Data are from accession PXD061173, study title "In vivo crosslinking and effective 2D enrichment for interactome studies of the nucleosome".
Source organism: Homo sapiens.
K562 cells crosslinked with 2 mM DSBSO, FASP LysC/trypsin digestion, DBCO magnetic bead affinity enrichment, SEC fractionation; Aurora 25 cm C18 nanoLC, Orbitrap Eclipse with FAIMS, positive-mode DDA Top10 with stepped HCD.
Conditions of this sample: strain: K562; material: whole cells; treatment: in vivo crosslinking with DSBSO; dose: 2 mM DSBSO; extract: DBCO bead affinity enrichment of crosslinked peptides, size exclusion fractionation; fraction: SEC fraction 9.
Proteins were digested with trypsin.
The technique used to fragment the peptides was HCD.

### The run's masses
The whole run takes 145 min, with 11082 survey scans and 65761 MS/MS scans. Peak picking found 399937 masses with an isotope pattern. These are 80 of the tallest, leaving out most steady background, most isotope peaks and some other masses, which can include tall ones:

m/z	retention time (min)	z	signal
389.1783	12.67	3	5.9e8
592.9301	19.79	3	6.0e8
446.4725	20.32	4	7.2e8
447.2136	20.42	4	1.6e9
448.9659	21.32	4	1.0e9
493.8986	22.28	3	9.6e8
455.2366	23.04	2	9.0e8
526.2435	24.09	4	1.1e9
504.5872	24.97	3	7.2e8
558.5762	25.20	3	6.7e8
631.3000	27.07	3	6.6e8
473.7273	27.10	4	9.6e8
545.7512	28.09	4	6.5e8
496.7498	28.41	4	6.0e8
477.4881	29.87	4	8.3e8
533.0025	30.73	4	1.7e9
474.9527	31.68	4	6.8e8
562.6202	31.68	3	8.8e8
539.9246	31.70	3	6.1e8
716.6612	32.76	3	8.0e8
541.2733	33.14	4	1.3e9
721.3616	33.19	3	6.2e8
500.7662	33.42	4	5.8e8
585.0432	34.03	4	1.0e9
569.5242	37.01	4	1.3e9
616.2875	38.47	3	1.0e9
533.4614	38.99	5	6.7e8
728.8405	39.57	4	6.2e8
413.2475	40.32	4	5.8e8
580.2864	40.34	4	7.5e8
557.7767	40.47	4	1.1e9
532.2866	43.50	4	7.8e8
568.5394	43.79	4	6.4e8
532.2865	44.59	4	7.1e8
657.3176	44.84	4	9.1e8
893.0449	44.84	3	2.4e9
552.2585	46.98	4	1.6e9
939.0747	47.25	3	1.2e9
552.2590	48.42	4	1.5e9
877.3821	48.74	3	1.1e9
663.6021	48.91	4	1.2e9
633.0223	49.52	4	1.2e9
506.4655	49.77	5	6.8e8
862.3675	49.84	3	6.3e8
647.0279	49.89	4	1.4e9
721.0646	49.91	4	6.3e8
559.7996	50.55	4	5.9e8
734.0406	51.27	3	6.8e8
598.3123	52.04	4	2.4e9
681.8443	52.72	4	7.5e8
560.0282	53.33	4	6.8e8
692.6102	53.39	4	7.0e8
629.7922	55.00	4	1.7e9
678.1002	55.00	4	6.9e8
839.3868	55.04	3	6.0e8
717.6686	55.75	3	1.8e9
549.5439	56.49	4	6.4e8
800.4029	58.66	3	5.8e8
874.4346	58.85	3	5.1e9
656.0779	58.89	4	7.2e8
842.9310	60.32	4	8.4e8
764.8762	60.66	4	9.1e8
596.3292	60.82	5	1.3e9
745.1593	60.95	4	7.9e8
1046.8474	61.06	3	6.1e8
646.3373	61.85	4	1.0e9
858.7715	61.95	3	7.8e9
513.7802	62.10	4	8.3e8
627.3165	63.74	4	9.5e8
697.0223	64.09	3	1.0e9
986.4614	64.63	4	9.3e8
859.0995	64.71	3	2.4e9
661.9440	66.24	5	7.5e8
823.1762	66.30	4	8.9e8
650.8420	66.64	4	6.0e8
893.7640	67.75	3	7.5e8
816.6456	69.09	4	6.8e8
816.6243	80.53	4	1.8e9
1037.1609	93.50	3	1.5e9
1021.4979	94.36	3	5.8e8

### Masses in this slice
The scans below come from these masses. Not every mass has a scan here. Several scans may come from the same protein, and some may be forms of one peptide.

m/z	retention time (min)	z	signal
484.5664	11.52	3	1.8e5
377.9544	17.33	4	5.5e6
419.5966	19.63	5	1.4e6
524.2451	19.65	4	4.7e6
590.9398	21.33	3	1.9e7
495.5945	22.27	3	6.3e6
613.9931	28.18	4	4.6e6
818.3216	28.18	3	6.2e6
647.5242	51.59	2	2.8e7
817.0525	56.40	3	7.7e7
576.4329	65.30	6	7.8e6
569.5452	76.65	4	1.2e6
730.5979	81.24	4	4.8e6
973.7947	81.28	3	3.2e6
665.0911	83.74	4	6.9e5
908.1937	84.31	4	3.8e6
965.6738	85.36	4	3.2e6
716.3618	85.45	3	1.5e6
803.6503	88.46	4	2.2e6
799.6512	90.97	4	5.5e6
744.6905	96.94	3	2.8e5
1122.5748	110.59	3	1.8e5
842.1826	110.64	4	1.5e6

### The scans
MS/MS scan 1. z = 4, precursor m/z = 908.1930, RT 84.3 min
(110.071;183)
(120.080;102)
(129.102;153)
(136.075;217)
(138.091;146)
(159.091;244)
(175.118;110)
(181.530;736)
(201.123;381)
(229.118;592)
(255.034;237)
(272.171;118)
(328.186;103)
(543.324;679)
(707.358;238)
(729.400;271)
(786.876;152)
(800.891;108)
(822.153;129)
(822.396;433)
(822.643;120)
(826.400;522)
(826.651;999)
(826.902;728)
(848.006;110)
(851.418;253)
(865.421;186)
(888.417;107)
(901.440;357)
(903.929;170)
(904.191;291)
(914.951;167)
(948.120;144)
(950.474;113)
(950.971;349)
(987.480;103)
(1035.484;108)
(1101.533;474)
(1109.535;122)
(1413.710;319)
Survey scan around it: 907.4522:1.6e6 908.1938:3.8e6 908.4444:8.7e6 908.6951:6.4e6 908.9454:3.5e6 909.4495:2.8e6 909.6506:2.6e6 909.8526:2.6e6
Fragment assignments: y1 (175.118) | y5 (543.324) | y6 (729.400) | y12 (1413.710) | y12^2+ (707.358) | y15^2+ (901.440) | y16^2+ (950.971) | y27^3+ (1101.533) | y27^4+ (826.400) | b2 (229.118) | b3 (328.186) | b14^2+ (865.421) | b15^2+ (914.951) | b16^2+ (950.474) | a2 (201.123) | precursor-17^4+ (903.929) | immonium H (110.071) | immonium Y (136.075) | immonium W (159.091) | y27^4+ isotope (826.651) | y27^4+ 2nd isotope (826.902)
Matches: {"DLVPNHLSYYLYNHVAMWPEQSDKWPTAVR": "90%"}

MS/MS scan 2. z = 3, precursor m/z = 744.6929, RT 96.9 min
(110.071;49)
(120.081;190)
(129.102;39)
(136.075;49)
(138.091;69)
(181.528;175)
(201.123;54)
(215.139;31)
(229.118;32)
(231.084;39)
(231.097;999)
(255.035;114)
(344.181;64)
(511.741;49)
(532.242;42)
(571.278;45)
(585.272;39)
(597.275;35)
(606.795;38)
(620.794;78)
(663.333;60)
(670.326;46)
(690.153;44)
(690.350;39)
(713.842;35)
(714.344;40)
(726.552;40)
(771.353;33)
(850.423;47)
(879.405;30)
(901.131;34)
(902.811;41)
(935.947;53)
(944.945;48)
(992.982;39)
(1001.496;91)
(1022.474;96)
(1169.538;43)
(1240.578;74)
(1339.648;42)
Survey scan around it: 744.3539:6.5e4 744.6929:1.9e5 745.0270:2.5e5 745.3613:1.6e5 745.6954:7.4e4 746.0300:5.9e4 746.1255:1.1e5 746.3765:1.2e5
Fragment assignments: y2 (231.097) | y3 (344.181) | b5 (597.275) | b8 (850.423) | b10 (1022.474) | b10^2+ (511.741) | b11 (1169.538) | b11^2+ (585.272) | b12 (1240.578) | b12^2+ (620.794) | b13 (1339.648) | b13^2+ (670.326) | b14^2+ (713.842) | b15^2+ (771.353) | b18^2+ (944.945) | b19^2+ (1001.496) | b18-18^2+ (935.947) | b19-17^2+ (992.982) | internal IS (201.123) | internal DI (229.118) | immonium H (110.071) | immonium F (120.081) | b14^2+ isotope (714.344)
Matches: {"SQIHMPGVGDFAVSDISFLPD": "99%"}

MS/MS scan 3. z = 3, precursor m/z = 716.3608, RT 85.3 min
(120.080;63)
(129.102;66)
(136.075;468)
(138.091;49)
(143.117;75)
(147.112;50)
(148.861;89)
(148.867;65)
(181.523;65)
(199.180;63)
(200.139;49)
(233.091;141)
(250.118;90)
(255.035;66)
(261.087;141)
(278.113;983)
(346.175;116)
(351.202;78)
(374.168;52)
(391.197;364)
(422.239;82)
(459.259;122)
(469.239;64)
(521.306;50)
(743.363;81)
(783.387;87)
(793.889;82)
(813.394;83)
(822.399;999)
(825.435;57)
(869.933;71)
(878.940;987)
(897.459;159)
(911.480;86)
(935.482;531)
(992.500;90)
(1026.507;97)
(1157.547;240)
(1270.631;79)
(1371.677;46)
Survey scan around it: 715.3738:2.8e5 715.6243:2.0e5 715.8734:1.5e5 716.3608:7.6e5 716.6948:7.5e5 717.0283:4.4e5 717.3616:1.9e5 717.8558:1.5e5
Fragment assignments: y1 (147.112) | y3 (351.202) | y4 (422.239) | y5 (521.306) | y7 (783.387) | y8 (911.480) | y9 (1026.507) | y10 (1157.547) | y11 (1270.631) | y12 (1371.677) | y13^2+ (743.363) | y14^2+ (793.889) | y15^2+ (822.399) | y16^2+ (878.940) | y17^2+ (935.482) | y18^2+ (992.500) | b2 (278.113) | b3 (391.197) | y1-18 (129.102) | y15-18^2+ (813.394) | y16-18^2+ (869.933) | b2-17 (261.087) | b3-17 (374.168) | a2 (250.118) | immonium F (120.080) | immonium Y (136.075)
Matches: {"YNILGTNTIMDKMMVAGFK": "99%"}

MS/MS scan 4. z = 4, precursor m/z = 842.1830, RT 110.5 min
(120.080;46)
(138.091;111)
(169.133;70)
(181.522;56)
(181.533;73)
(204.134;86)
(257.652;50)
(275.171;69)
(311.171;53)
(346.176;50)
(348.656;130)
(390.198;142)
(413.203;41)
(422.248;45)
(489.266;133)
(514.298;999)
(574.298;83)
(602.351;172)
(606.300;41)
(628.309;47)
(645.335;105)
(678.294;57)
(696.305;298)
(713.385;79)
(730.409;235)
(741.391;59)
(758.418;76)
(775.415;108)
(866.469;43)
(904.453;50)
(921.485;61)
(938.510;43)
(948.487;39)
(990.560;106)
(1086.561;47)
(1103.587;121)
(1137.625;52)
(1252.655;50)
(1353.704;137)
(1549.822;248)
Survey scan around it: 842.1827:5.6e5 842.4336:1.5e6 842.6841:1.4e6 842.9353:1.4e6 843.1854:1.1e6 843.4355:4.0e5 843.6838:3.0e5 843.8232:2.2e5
Fragment assignments: y2 (204.134) | y3 (275.171) | y3^2+ (138.091) | y4 (390.198) | y5 (489.266) | y6 (602.351) | y7 (730.409) | y8^2+ (422.248) | y9 (990.560) | y10 (1137.625) | y11 (1252.655) | y12 (1353.704) | y14 (1549.822) | y14^2+ (775.415) | b15^3+ (606.300) | y7-17 (713.385) | internal PVTD (413.203) | immonium F (120.080)
Matches: {"S[+79.9663]IMAERLANQFAIYKPVTDFFLQLVDAGK": "85%"}

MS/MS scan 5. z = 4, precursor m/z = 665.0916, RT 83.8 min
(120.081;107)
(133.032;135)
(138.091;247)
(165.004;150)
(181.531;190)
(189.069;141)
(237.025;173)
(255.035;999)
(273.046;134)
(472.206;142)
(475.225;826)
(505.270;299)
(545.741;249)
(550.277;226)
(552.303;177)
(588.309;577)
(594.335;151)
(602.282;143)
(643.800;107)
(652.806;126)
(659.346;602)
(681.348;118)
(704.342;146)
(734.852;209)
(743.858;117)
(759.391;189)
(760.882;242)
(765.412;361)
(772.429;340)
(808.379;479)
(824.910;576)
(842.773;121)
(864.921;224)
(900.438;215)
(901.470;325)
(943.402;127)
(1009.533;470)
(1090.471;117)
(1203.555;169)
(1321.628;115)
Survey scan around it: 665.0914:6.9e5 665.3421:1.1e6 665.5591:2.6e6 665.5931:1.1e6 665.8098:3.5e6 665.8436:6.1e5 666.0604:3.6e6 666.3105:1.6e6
Fragment assignments: y5 (588.309) | y6 (659.346) | y7 (772.429) | b14^3+ (505.270)
Matches: {"NVKITDSEASKPKDGQDAIAQSPEK via the M+1 peak": "50%"}

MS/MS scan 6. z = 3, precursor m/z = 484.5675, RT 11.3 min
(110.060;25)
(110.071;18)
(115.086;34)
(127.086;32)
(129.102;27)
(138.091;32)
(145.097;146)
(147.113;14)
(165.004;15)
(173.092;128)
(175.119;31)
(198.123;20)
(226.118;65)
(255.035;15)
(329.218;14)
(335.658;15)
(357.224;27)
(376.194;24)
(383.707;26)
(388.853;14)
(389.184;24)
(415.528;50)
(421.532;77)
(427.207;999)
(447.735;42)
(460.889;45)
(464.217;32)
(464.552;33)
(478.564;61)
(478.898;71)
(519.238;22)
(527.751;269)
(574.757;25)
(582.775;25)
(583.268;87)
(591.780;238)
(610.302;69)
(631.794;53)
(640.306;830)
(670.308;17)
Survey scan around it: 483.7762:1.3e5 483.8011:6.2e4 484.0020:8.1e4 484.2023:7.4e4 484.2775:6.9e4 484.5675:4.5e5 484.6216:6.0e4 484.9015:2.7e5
Fragment assignments: y1 (175.119) | y4 (376.194) | y6 (610.302) | y7^2+ (383.707) | y8^2+ (447.735) | y9^2+ (527.751) | y10^2+ (591.780) | y11^2+ (640.306) | y11^3+ (427.207) | y12^3+ (460.889) | b2 (173.092) | y9-17^2+ (519.238) | y10-18^2+ (582.775) | y10-17^2+ (583.268) | y11-17^2+ (631.794) | a2 (145.097) | precursor-18^3+ (478.564) | precursor-17^3+ (478.898) | internal PQ-28 (198.123) | internal PQ (226.118) | internal PQC[+57.0215]QR (670.308) | immonium H (110.071)
Matches: {"ATPQC[+57.0215]QRPHGSGR": "99%"}

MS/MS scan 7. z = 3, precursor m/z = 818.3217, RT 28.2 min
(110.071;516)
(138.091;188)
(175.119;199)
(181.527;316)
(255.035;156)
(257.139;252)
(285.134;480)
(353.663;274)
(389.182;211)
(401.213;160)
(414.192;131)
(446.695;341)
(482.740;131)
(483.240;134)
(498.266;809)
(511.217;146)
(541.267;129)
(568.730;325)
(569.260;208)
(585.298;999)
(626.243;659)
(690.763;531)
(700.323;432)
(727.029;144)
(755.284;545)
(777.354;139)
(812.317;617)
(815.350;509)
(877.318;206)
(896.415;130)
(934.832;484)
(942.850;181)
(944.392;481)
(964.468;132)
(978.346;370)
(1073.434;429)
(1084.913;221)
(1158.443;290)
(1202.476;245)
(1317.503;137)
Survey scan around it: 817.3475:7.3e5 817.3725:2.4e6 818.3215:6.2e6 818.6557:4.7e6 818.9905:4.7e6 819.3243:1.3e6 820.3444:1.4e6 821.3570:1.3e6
Fragment assignments: y1 (175.119) | y3 (401.213) | y4 (498.266) | y5 (585.298) | y6 (700.323) | y7 (815.350) | y8 (944.392) | y9 (1073.434) | y10 (1202.476) | y11 (1317.503) | y16^2+ (942.850) | y18^2+ (1084.913) | y19^2+ (1158.443) | b2 (285.134) | b4 (569.260) | b5^2+ (353.663) | b6 (777.354) | b6^2+ (389.182) | b7^2+ (446.695) | b8^2+ (511.217) | b9^2+ (568.730) | b10^2+ (626.243) | b11^2+ (690.763) | b12^2+ (755.284) | b14^2+ (877.318) | b15^2+ (934.832) | b16^2+ (978.346) | b3-18 (414.192) | a2 (257.139) | a4 (541.267) | precursor-18^3+ (812.317) | immonium H (110.071)
Matches: {"HFFHHADEDDEEEDDSPPER": "99%"}

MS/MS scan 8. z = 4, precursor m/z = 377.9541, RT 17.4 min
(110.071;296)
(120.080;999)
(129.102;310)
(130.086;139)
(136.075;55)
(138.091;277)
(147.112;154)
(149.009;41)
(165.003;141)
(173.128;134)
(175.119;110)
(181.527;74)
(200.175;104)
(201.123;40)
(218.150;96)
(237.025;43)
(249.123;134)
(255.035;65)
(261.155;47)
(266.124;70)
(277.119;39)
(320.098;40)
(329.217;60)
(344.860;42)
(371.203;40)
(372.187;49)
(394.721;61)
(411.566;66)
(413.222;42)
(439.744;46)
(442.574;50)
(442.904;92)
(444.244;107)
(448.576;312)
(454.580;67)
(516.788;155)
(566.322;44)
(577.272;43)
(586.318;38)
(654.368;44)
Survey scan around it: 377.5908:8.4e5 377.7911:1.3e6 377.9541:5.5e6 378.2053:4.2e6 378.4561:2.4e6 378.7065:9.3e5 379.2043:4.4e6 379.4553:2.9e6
Fragment assignments: y1 (147.112) | y2 (261.155) | y5 (654.368) | y8^2+ (516.788) | y8^3+ (344.860) | y9^2+ (566.322) | y10^3+ (411.566) | y11^3+ (454.580) | b2 (277.119) | y1-18 (129.102) | y1-17 (130.086) | y3-18 (371.203) | y3-17 (372.187) | y7-17^2+ (439.744) | a2 (249.123) | internal TV-28 (173.128) | internal TV (201.123) | internal HQ (266.124) | immonium H (110.071) | immonium F (120.080)
Matches: {"FETVHQIHKQNK": "99%"}

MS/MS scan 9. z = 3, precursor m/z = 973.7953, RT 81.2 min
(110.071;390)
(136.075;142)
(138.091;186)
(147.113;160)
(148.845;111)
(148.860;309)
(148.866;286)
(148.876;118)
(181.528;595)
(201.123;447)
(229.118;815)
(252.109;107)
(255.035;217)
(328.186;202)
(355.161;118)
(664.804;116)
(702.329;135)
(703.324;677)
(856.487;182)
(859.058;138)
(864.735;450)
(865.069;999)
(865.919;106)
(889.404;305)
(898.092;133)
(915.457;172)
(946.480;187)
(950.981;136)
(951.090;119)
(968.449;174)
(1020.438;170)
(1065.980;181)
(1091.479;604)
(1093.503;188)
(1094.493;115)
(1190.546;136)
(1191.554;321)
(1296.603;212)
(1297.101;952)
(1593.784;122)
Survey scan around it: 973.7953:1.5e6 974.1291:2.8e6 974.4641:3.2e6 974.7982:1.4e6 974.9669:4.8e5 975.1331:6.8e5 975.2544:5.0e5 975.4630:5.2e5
Relative to scan 1, this peptide measures about 710.38 Da lighter. The peaks in common include scan 1's b2 and b3. Shifted by that mass, divided by the ion's charge: that scan's y12 to 703.324 (y6 here), y27^3+ to 864.735 (y21^3+ here).
Fragment assignments: y1 (147.113) | y6 (703.324) | y7 (889.404) | y8 (1020.438) | y9 (1091.479) | y10 (1190.546) | y17^2+ (1065.980) | y21^2+ (1296.603) | y21^3+ (864.735) | b2 (229.118) | b3 (328.186) | a2 (201.123) | internal PEQ (355.161) | immonium H (110.071) | immonium Y (136.075) | y21^3+ isotope (865.069)
Matches: {"DLVPNHLSYYLYNHVAMWPEQSDK": "90%"}

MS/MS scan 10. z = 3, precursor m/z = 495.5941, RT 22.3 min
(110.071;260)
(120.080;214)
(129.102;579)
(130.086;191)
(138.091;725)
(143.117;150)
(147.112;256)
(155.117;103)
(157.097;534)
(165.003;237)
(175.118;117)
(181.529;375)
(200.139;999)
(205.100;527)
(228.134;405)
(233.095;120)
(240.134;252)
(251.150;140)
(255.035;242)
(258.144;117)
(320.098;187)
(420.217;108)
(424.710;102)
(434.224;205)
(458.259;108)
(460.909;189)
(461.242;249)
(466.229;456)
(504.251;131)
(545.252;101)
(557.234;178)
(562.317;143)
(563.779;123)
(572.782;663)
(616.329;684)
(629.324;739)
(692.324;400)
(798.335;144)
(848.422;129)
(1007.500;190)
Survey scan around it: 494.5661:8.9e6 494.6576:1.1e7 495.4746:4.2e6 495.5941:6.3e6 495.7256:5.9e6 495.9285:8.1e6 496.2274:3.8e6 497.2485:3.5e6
Fragment assignments: y1 (147.112) | y4 (434.224) | y5 (562.317) | y10 (1007.500) | y10^2+ (504.251) | y11^2+ (572.782) | y12^2+ (629.324) | b2 (228.134) | y1-18 (129.102) | y1-17 (130.086) | y2-18 (258.144) | y11-18^2+ (563.779) | a2 (200.139) | immonium H (110.071)
Matches: {"NIIHGSDSVKSAEK": "90%"}

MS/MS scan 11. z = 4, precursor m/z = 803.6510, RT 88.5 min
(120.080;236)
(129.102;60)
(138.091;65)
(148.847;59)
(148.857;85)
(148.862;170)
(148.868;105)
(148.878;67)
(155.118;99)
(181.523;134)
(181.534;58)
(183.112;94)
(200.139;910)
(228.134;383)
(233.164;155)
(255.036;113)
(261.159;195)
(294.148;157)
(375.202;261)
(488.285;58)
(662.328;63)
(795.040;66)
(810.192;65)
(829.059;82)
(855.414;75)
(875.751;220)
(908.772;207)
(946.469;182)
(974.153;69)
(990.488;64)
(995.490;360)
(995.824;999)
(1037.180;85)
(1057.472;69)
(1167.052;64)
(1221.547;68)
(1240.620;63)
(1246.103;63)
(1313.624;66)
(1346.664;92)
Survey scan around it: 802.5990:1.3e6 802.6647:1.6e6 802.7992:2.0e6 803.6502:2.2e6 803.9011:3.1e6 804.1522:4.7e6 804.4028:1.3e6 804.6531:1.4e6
Fragment assignments: y2 (294.148) | y5 (662.328) | y9 (1221.547) | y22^3+ (875.751) | y23^3+ (908.772) | y24^3+ (946.469) | y25^3+ (995.490) | b2 (228.134) | b3 (375.202) | b4 (488.285) | y1-18 (129.102) | a2 (200.139) | internal IF-28 (233.164) | internal IF (261.159) | immonium F (120.080) | y25^3+ isotope (995.824)
Matches: {"NIFLVAATLRPETMFGQTNC[+57.0215]WVRPDM[+15.9949]K": "90%"}

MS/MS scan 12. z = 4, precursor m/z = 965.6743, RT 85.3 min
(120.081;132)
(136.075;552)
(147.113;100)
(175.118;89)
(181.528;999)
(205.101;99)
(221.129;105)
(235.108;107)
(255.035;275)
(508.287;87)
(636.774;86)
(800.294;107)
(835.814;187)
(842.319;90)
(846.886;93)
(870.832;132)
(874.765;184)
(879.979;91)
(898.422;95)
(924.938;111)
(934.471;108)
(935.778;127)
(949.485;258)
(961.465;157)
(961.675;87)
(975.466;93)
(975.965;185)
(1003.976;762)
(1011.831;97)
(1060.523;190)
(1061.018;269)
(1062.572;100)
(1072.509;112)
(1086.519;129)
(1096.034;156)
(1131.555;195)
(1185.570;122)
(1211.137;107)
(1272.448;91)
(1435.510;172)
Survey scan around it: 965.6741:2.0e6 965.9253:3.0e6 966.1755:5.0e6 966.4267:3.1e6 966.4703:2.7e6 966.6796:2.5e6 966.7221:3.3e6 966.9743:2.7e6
Fragment assignments: y1 (147.113) | y14^2+ (846.886) | y15^2+ (924.938) | y16^2+ (975.466) | y17^2+ (1003.976) | y18^2+ (1060.523) | y19^2+ (1096.034) | y20^2+ (1131.555) | b7 (842.319) | b11 (1272.448) | b12 (1435.510) | a2 (221.129) | immonium F (120.081) | immonium Y (136.075) | y16^2+ isotope (975.965) | y18^2+ isotope (1061.018)
Matches: {"TFDESDFDDEAYYAALGTRPPINMEELDESYQK": "90%"}

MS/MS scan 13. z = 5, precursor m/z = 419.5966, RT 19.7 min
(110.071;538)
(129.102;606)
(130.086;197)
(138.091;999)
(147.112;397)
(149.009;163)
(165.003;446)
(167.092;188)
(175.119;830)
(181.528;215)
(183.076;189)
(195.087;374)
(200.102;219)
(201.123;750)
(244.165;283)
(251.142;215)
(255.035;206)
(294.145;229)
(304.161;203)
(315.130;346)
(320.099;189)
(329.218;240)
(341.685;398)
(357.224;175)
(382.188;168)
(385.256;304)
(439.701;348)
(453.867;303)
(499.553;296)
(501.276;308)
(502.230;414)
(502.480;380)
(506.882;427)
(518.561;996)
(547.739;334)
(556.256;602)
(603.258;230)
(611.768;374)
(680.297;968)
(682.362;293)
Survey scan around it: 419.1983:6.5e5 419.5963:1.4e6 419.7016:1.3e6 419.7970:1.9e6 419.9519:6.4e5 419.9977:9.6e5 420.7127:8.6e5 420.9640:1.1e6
Fragment assignments: y1 (175.119) | y6^2+ (382.188) | y7^2+ (439.701) | y9^2+ (547.739) | y10^2+ (611.768) | y11^2+ (680.297) | y11^3+ (453.867) | y12^3+ (499.553) | y13^3+ (518.561) | y14^3+ (556.256) | b2 (200.102) | b3 (315.130) | y10-17^2+ (603.258) | b2-17 (183.076) | internal GH-28 (167.092) | internal GH (195.087) | immonium H (110.071)
Matches: {"AQDIIGHHQSEDRETSDR": "99%"}

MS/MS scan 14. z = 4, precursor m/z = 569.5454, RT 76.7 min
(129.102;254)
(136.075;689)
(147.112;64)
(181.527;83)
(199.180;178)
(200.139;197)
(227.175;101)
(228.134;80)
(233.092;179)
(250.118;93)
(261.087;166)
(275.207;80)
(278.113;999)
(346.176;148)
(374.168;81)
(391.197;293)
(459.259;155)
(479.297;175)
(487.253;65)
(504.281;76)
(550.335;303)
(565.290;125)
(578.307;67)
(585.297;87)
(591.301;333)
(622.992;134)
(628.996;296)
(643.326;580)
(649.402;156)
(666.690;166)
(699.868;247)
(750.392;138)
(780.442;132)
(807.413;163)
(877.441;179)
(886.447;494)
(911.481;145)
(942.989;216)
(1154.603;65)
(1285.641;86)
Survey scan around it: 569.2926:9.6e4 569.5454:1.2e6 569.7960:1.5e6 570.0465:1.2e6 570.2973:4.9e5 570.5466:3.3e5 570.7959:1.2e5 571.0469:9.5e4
Against scan 3, this peptide measures about 128.09 Da heavier. Recurring here: that scan's b2, b3 and y1. Shifted by that mass: scan 3's y3 to 479.297 (y4 here), y4 to 550.335 (y5 here), y5 to 649.402 (y6 here), y7 to 911.481 (y8 here), y9 to 1154.603 (y10 here).
Fragment assignments: y1 (147.112) | y2 (275.207) | y4 (479.297) | y5 (550.335) | y6 (649.402) | y7 (780.442) | y8 (911.481) | y10 (1154.603) | y11 (1285.641) | y11^2+ (643.326) | y12^2+ (699.868) | y13^2+ (750.392) | y14^2+ (807.413) | y16^2+ (886.447) | y16^3+ (591.301) | y17^2+ (942.989) | y17^3+ (628.996) | y18^3+ (666.690) | b2 (278.113) | b3 (391.197) | b4 (504.281) | b8 (877.441) | y1-18 (129.102) | b2-17 (261.087) | b3-17 (374.168) | b4-17 (487.253) | a2 (250.118) | precursor-17^4+ (565.290) | internal IL-28 (199.180) | internal NI-28 (200.139) | internal IL (227.175) | internal NI (228.134) | immonium Y (136.075)
Matches: {"YNILGTNTIMDKMMVAGFKK": "99%"}

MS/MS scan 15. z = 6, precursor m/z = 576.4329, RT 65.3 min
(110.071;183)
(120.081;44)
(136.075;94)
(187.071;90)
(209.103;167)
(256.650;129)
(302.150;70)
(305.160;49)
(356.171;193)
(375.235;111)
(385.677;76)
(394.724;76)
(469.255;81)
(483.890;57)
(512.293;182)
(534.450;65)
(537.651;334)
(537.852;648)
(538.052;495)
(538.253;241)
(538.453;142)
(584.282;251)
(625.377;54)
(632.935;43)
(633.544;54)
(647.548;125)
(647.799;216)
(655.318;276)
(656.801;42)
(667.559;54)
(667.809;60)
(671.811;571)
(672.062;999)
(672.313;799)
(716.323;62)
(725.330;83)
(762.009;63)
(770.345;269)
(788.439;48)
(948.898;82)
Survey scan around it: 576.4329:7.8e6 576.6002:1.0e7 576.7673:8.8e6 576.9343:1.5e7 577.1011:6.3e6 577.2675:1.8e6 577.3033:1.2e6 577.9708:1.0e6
Fragment assignments: y3 (375.235) | y4 (512.293) | y4^2+ (256.650) | y5 (625.377) | y6 (788.439) | y6^2+ (394.724) | y10^2+ (656.801) | y11^2+ (725.330) | y11^3+ (483.890) | y18^3+ (716.323) | y19^3+ (762.009) | b2 (209.103) | b3 (356.171) | b4 (469.255) | b5 (584.282) | b6 (655.318) | b7 (770.345) | b7^2+ (385.677) | y10-18^2+ (647.799) | internal PGF (302.150) | immonium H (110.071) | immonium F (120.081) | immonium Y (136.075)
Matches: {"AHFLDADPGFVHSDGTISHHDMYDYLHLSR": "90%"}

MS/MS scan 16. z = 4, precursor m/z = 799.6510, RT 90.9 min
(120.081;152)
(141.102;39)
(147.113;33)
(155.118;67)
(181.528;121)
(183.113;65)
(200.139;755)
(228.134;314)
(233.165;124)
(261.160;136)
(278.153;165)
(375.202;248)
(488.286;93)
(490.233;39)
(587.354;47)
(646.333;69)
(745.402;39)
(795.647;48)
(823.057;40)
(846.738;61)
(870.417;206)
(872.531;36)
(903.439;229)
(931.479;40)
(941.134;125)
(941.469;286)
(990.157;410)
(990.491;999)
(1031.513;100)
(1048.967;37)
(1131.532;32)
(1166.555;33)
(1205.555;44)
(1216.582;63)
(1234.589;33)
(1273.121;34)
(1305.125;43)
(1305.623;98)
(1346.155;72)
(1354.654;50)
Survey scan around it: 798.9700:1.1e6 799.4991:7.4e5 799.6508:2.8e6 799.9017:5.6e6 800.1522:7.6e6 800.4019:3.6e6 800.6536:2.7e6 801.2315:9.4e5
Compared with scan 11, the neutral mass is about 16.00 Da lighter. Recurring here: that scan's b2, b3 and b4. Shifted by that mass, divided by the ion's charge: that scan's y2 to 278.153, y5 to 646.333, y9 to 1205.555, y22^3+ to 870.417, y23^3+ to 903.439.
Fragment assignments: y1 (147.113) | y2 (278.153) | y4 (490.233) | y5 (646.333) | y6 (745.402) | y7 (931.479) | y9 (1205.555) | y17^2+ (1048.967) | y20^3+ (823.057) | y21^3+ (846.738) | y22^2+ (1305.125) | y22^3+ (870.417) | y23^2+ (1354.654) | y23^3+ (903.439) | y24^3+ (941.134) | y25^3+ (990.157) | b2 (228.134) | b3 (375.202) | b4 (488.286) | b5 (587.354) | a2 (200.139) | internal IF-28 (233.165) | internal IF (261.160) | immonium F (120.081) | y24^3+ isotope (941.469) | y25^3+ isotope (990.491) | y22^2+ isotope (1305.623)
Matches: {"NIFLVAATLRPETMFGQTNC[+57.0215]WVRPDMK": "99%"}

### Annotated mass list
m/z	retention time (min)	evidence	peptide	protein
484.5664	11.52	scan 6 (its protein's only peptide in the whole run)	ATPQC[+57.0215]QRPHGSGR	ARHGAP6 (rests on one peptide)
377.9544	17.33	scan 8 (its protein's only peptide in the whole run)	FETVHQIHKQNK	MPP1 (rests on one peptide)
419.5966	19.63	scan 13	AQDIIGHHQSEDRETSDR	ZC3H13
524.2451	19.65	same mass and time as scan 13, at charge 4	AQDIIGHHQSEDRETSDR	ZC3H13
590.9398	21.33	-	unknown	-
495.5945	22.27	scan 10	NIIHGSDSVKSAEK	NME2 (or a close relative)
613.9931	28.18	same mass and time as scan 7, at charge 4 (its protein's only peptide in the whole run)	HFFHHADEDDEEEDDSPPER	PPIP5K2 (rests on one peptide)
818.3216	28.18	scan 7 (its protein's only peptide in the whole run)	HFFHHADEDDEEEDDSPPER	PPIP5K2 (rests on one peptide)
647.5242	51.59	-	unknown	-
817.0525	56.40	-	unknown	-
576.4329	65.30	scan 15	AHFLDADPGFVHSDGTISHHDMYDYLHLSR	PAFAH1B3
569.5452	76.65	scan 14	YNILGTNTIMDKMMVAGFKK	HNRNPU
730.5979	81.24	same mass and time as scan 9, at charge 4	DLVPNHLSYYLYNHVAMWPEQSDK	LARS1
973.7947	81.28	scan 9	DLVPNHLSYYLYNHVAMWPEQSDK	LARS1
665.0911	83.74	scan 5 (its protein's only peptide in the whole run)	NVKITDSEASKPKDGQDAIAQSPEK via the M+1 peak (uncertain)	SLTM, if the peptide is right (rests on one peptide)
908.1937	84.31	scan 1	DLVPNHLSYYLYNHVAMWPEQSDKWPTAVR	LARS1
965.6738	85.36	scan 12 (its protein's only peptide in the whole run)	TFDESDFDDEAYYAALGTRPPINMEELDESYQK	PBK (rests on one peptide)
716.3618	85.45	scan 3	YNILGTNTIMDKMMVAGFK	HNRNPU
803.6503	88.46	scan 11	NIFLVAATLRPETMFGQTNC[+57.0215]WVRPDM[+15.9949]K	LARS1
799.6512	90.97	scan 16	NIFLVAATLRPETMFGQTNC[+57.0215]WVRPDMK	LARS1
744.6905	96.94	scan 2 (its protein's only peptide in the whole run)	SQIHMPGVGDFAVSDISFLPD	BMS1 (rests on one peptide)
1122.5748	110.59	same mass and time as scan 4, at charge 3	S[+79.9663]IMAERLANQFAIYKPVTDFFLQLVDAGK	LRPPRC
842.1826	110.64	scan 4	S[+79.9663]IMAERLANQFAIYKPVTDFFLQLVDAGK	LRPPRC

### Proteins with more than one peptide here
- Scans 1, 9, 11 and 16: 3 peptides of Leucine--tRNA ligase, cytoplasmic (LARS1, Q9P2J5). These scans cover residues 286-312 and 676-705 of its 1176 residues.
- Scans 3 and 14: 2 peptides of Heterogeneous nuclear ribonucleoprotein U (HNRNPU, Q00839). These scans cover residues 525-544 of its 825 residues.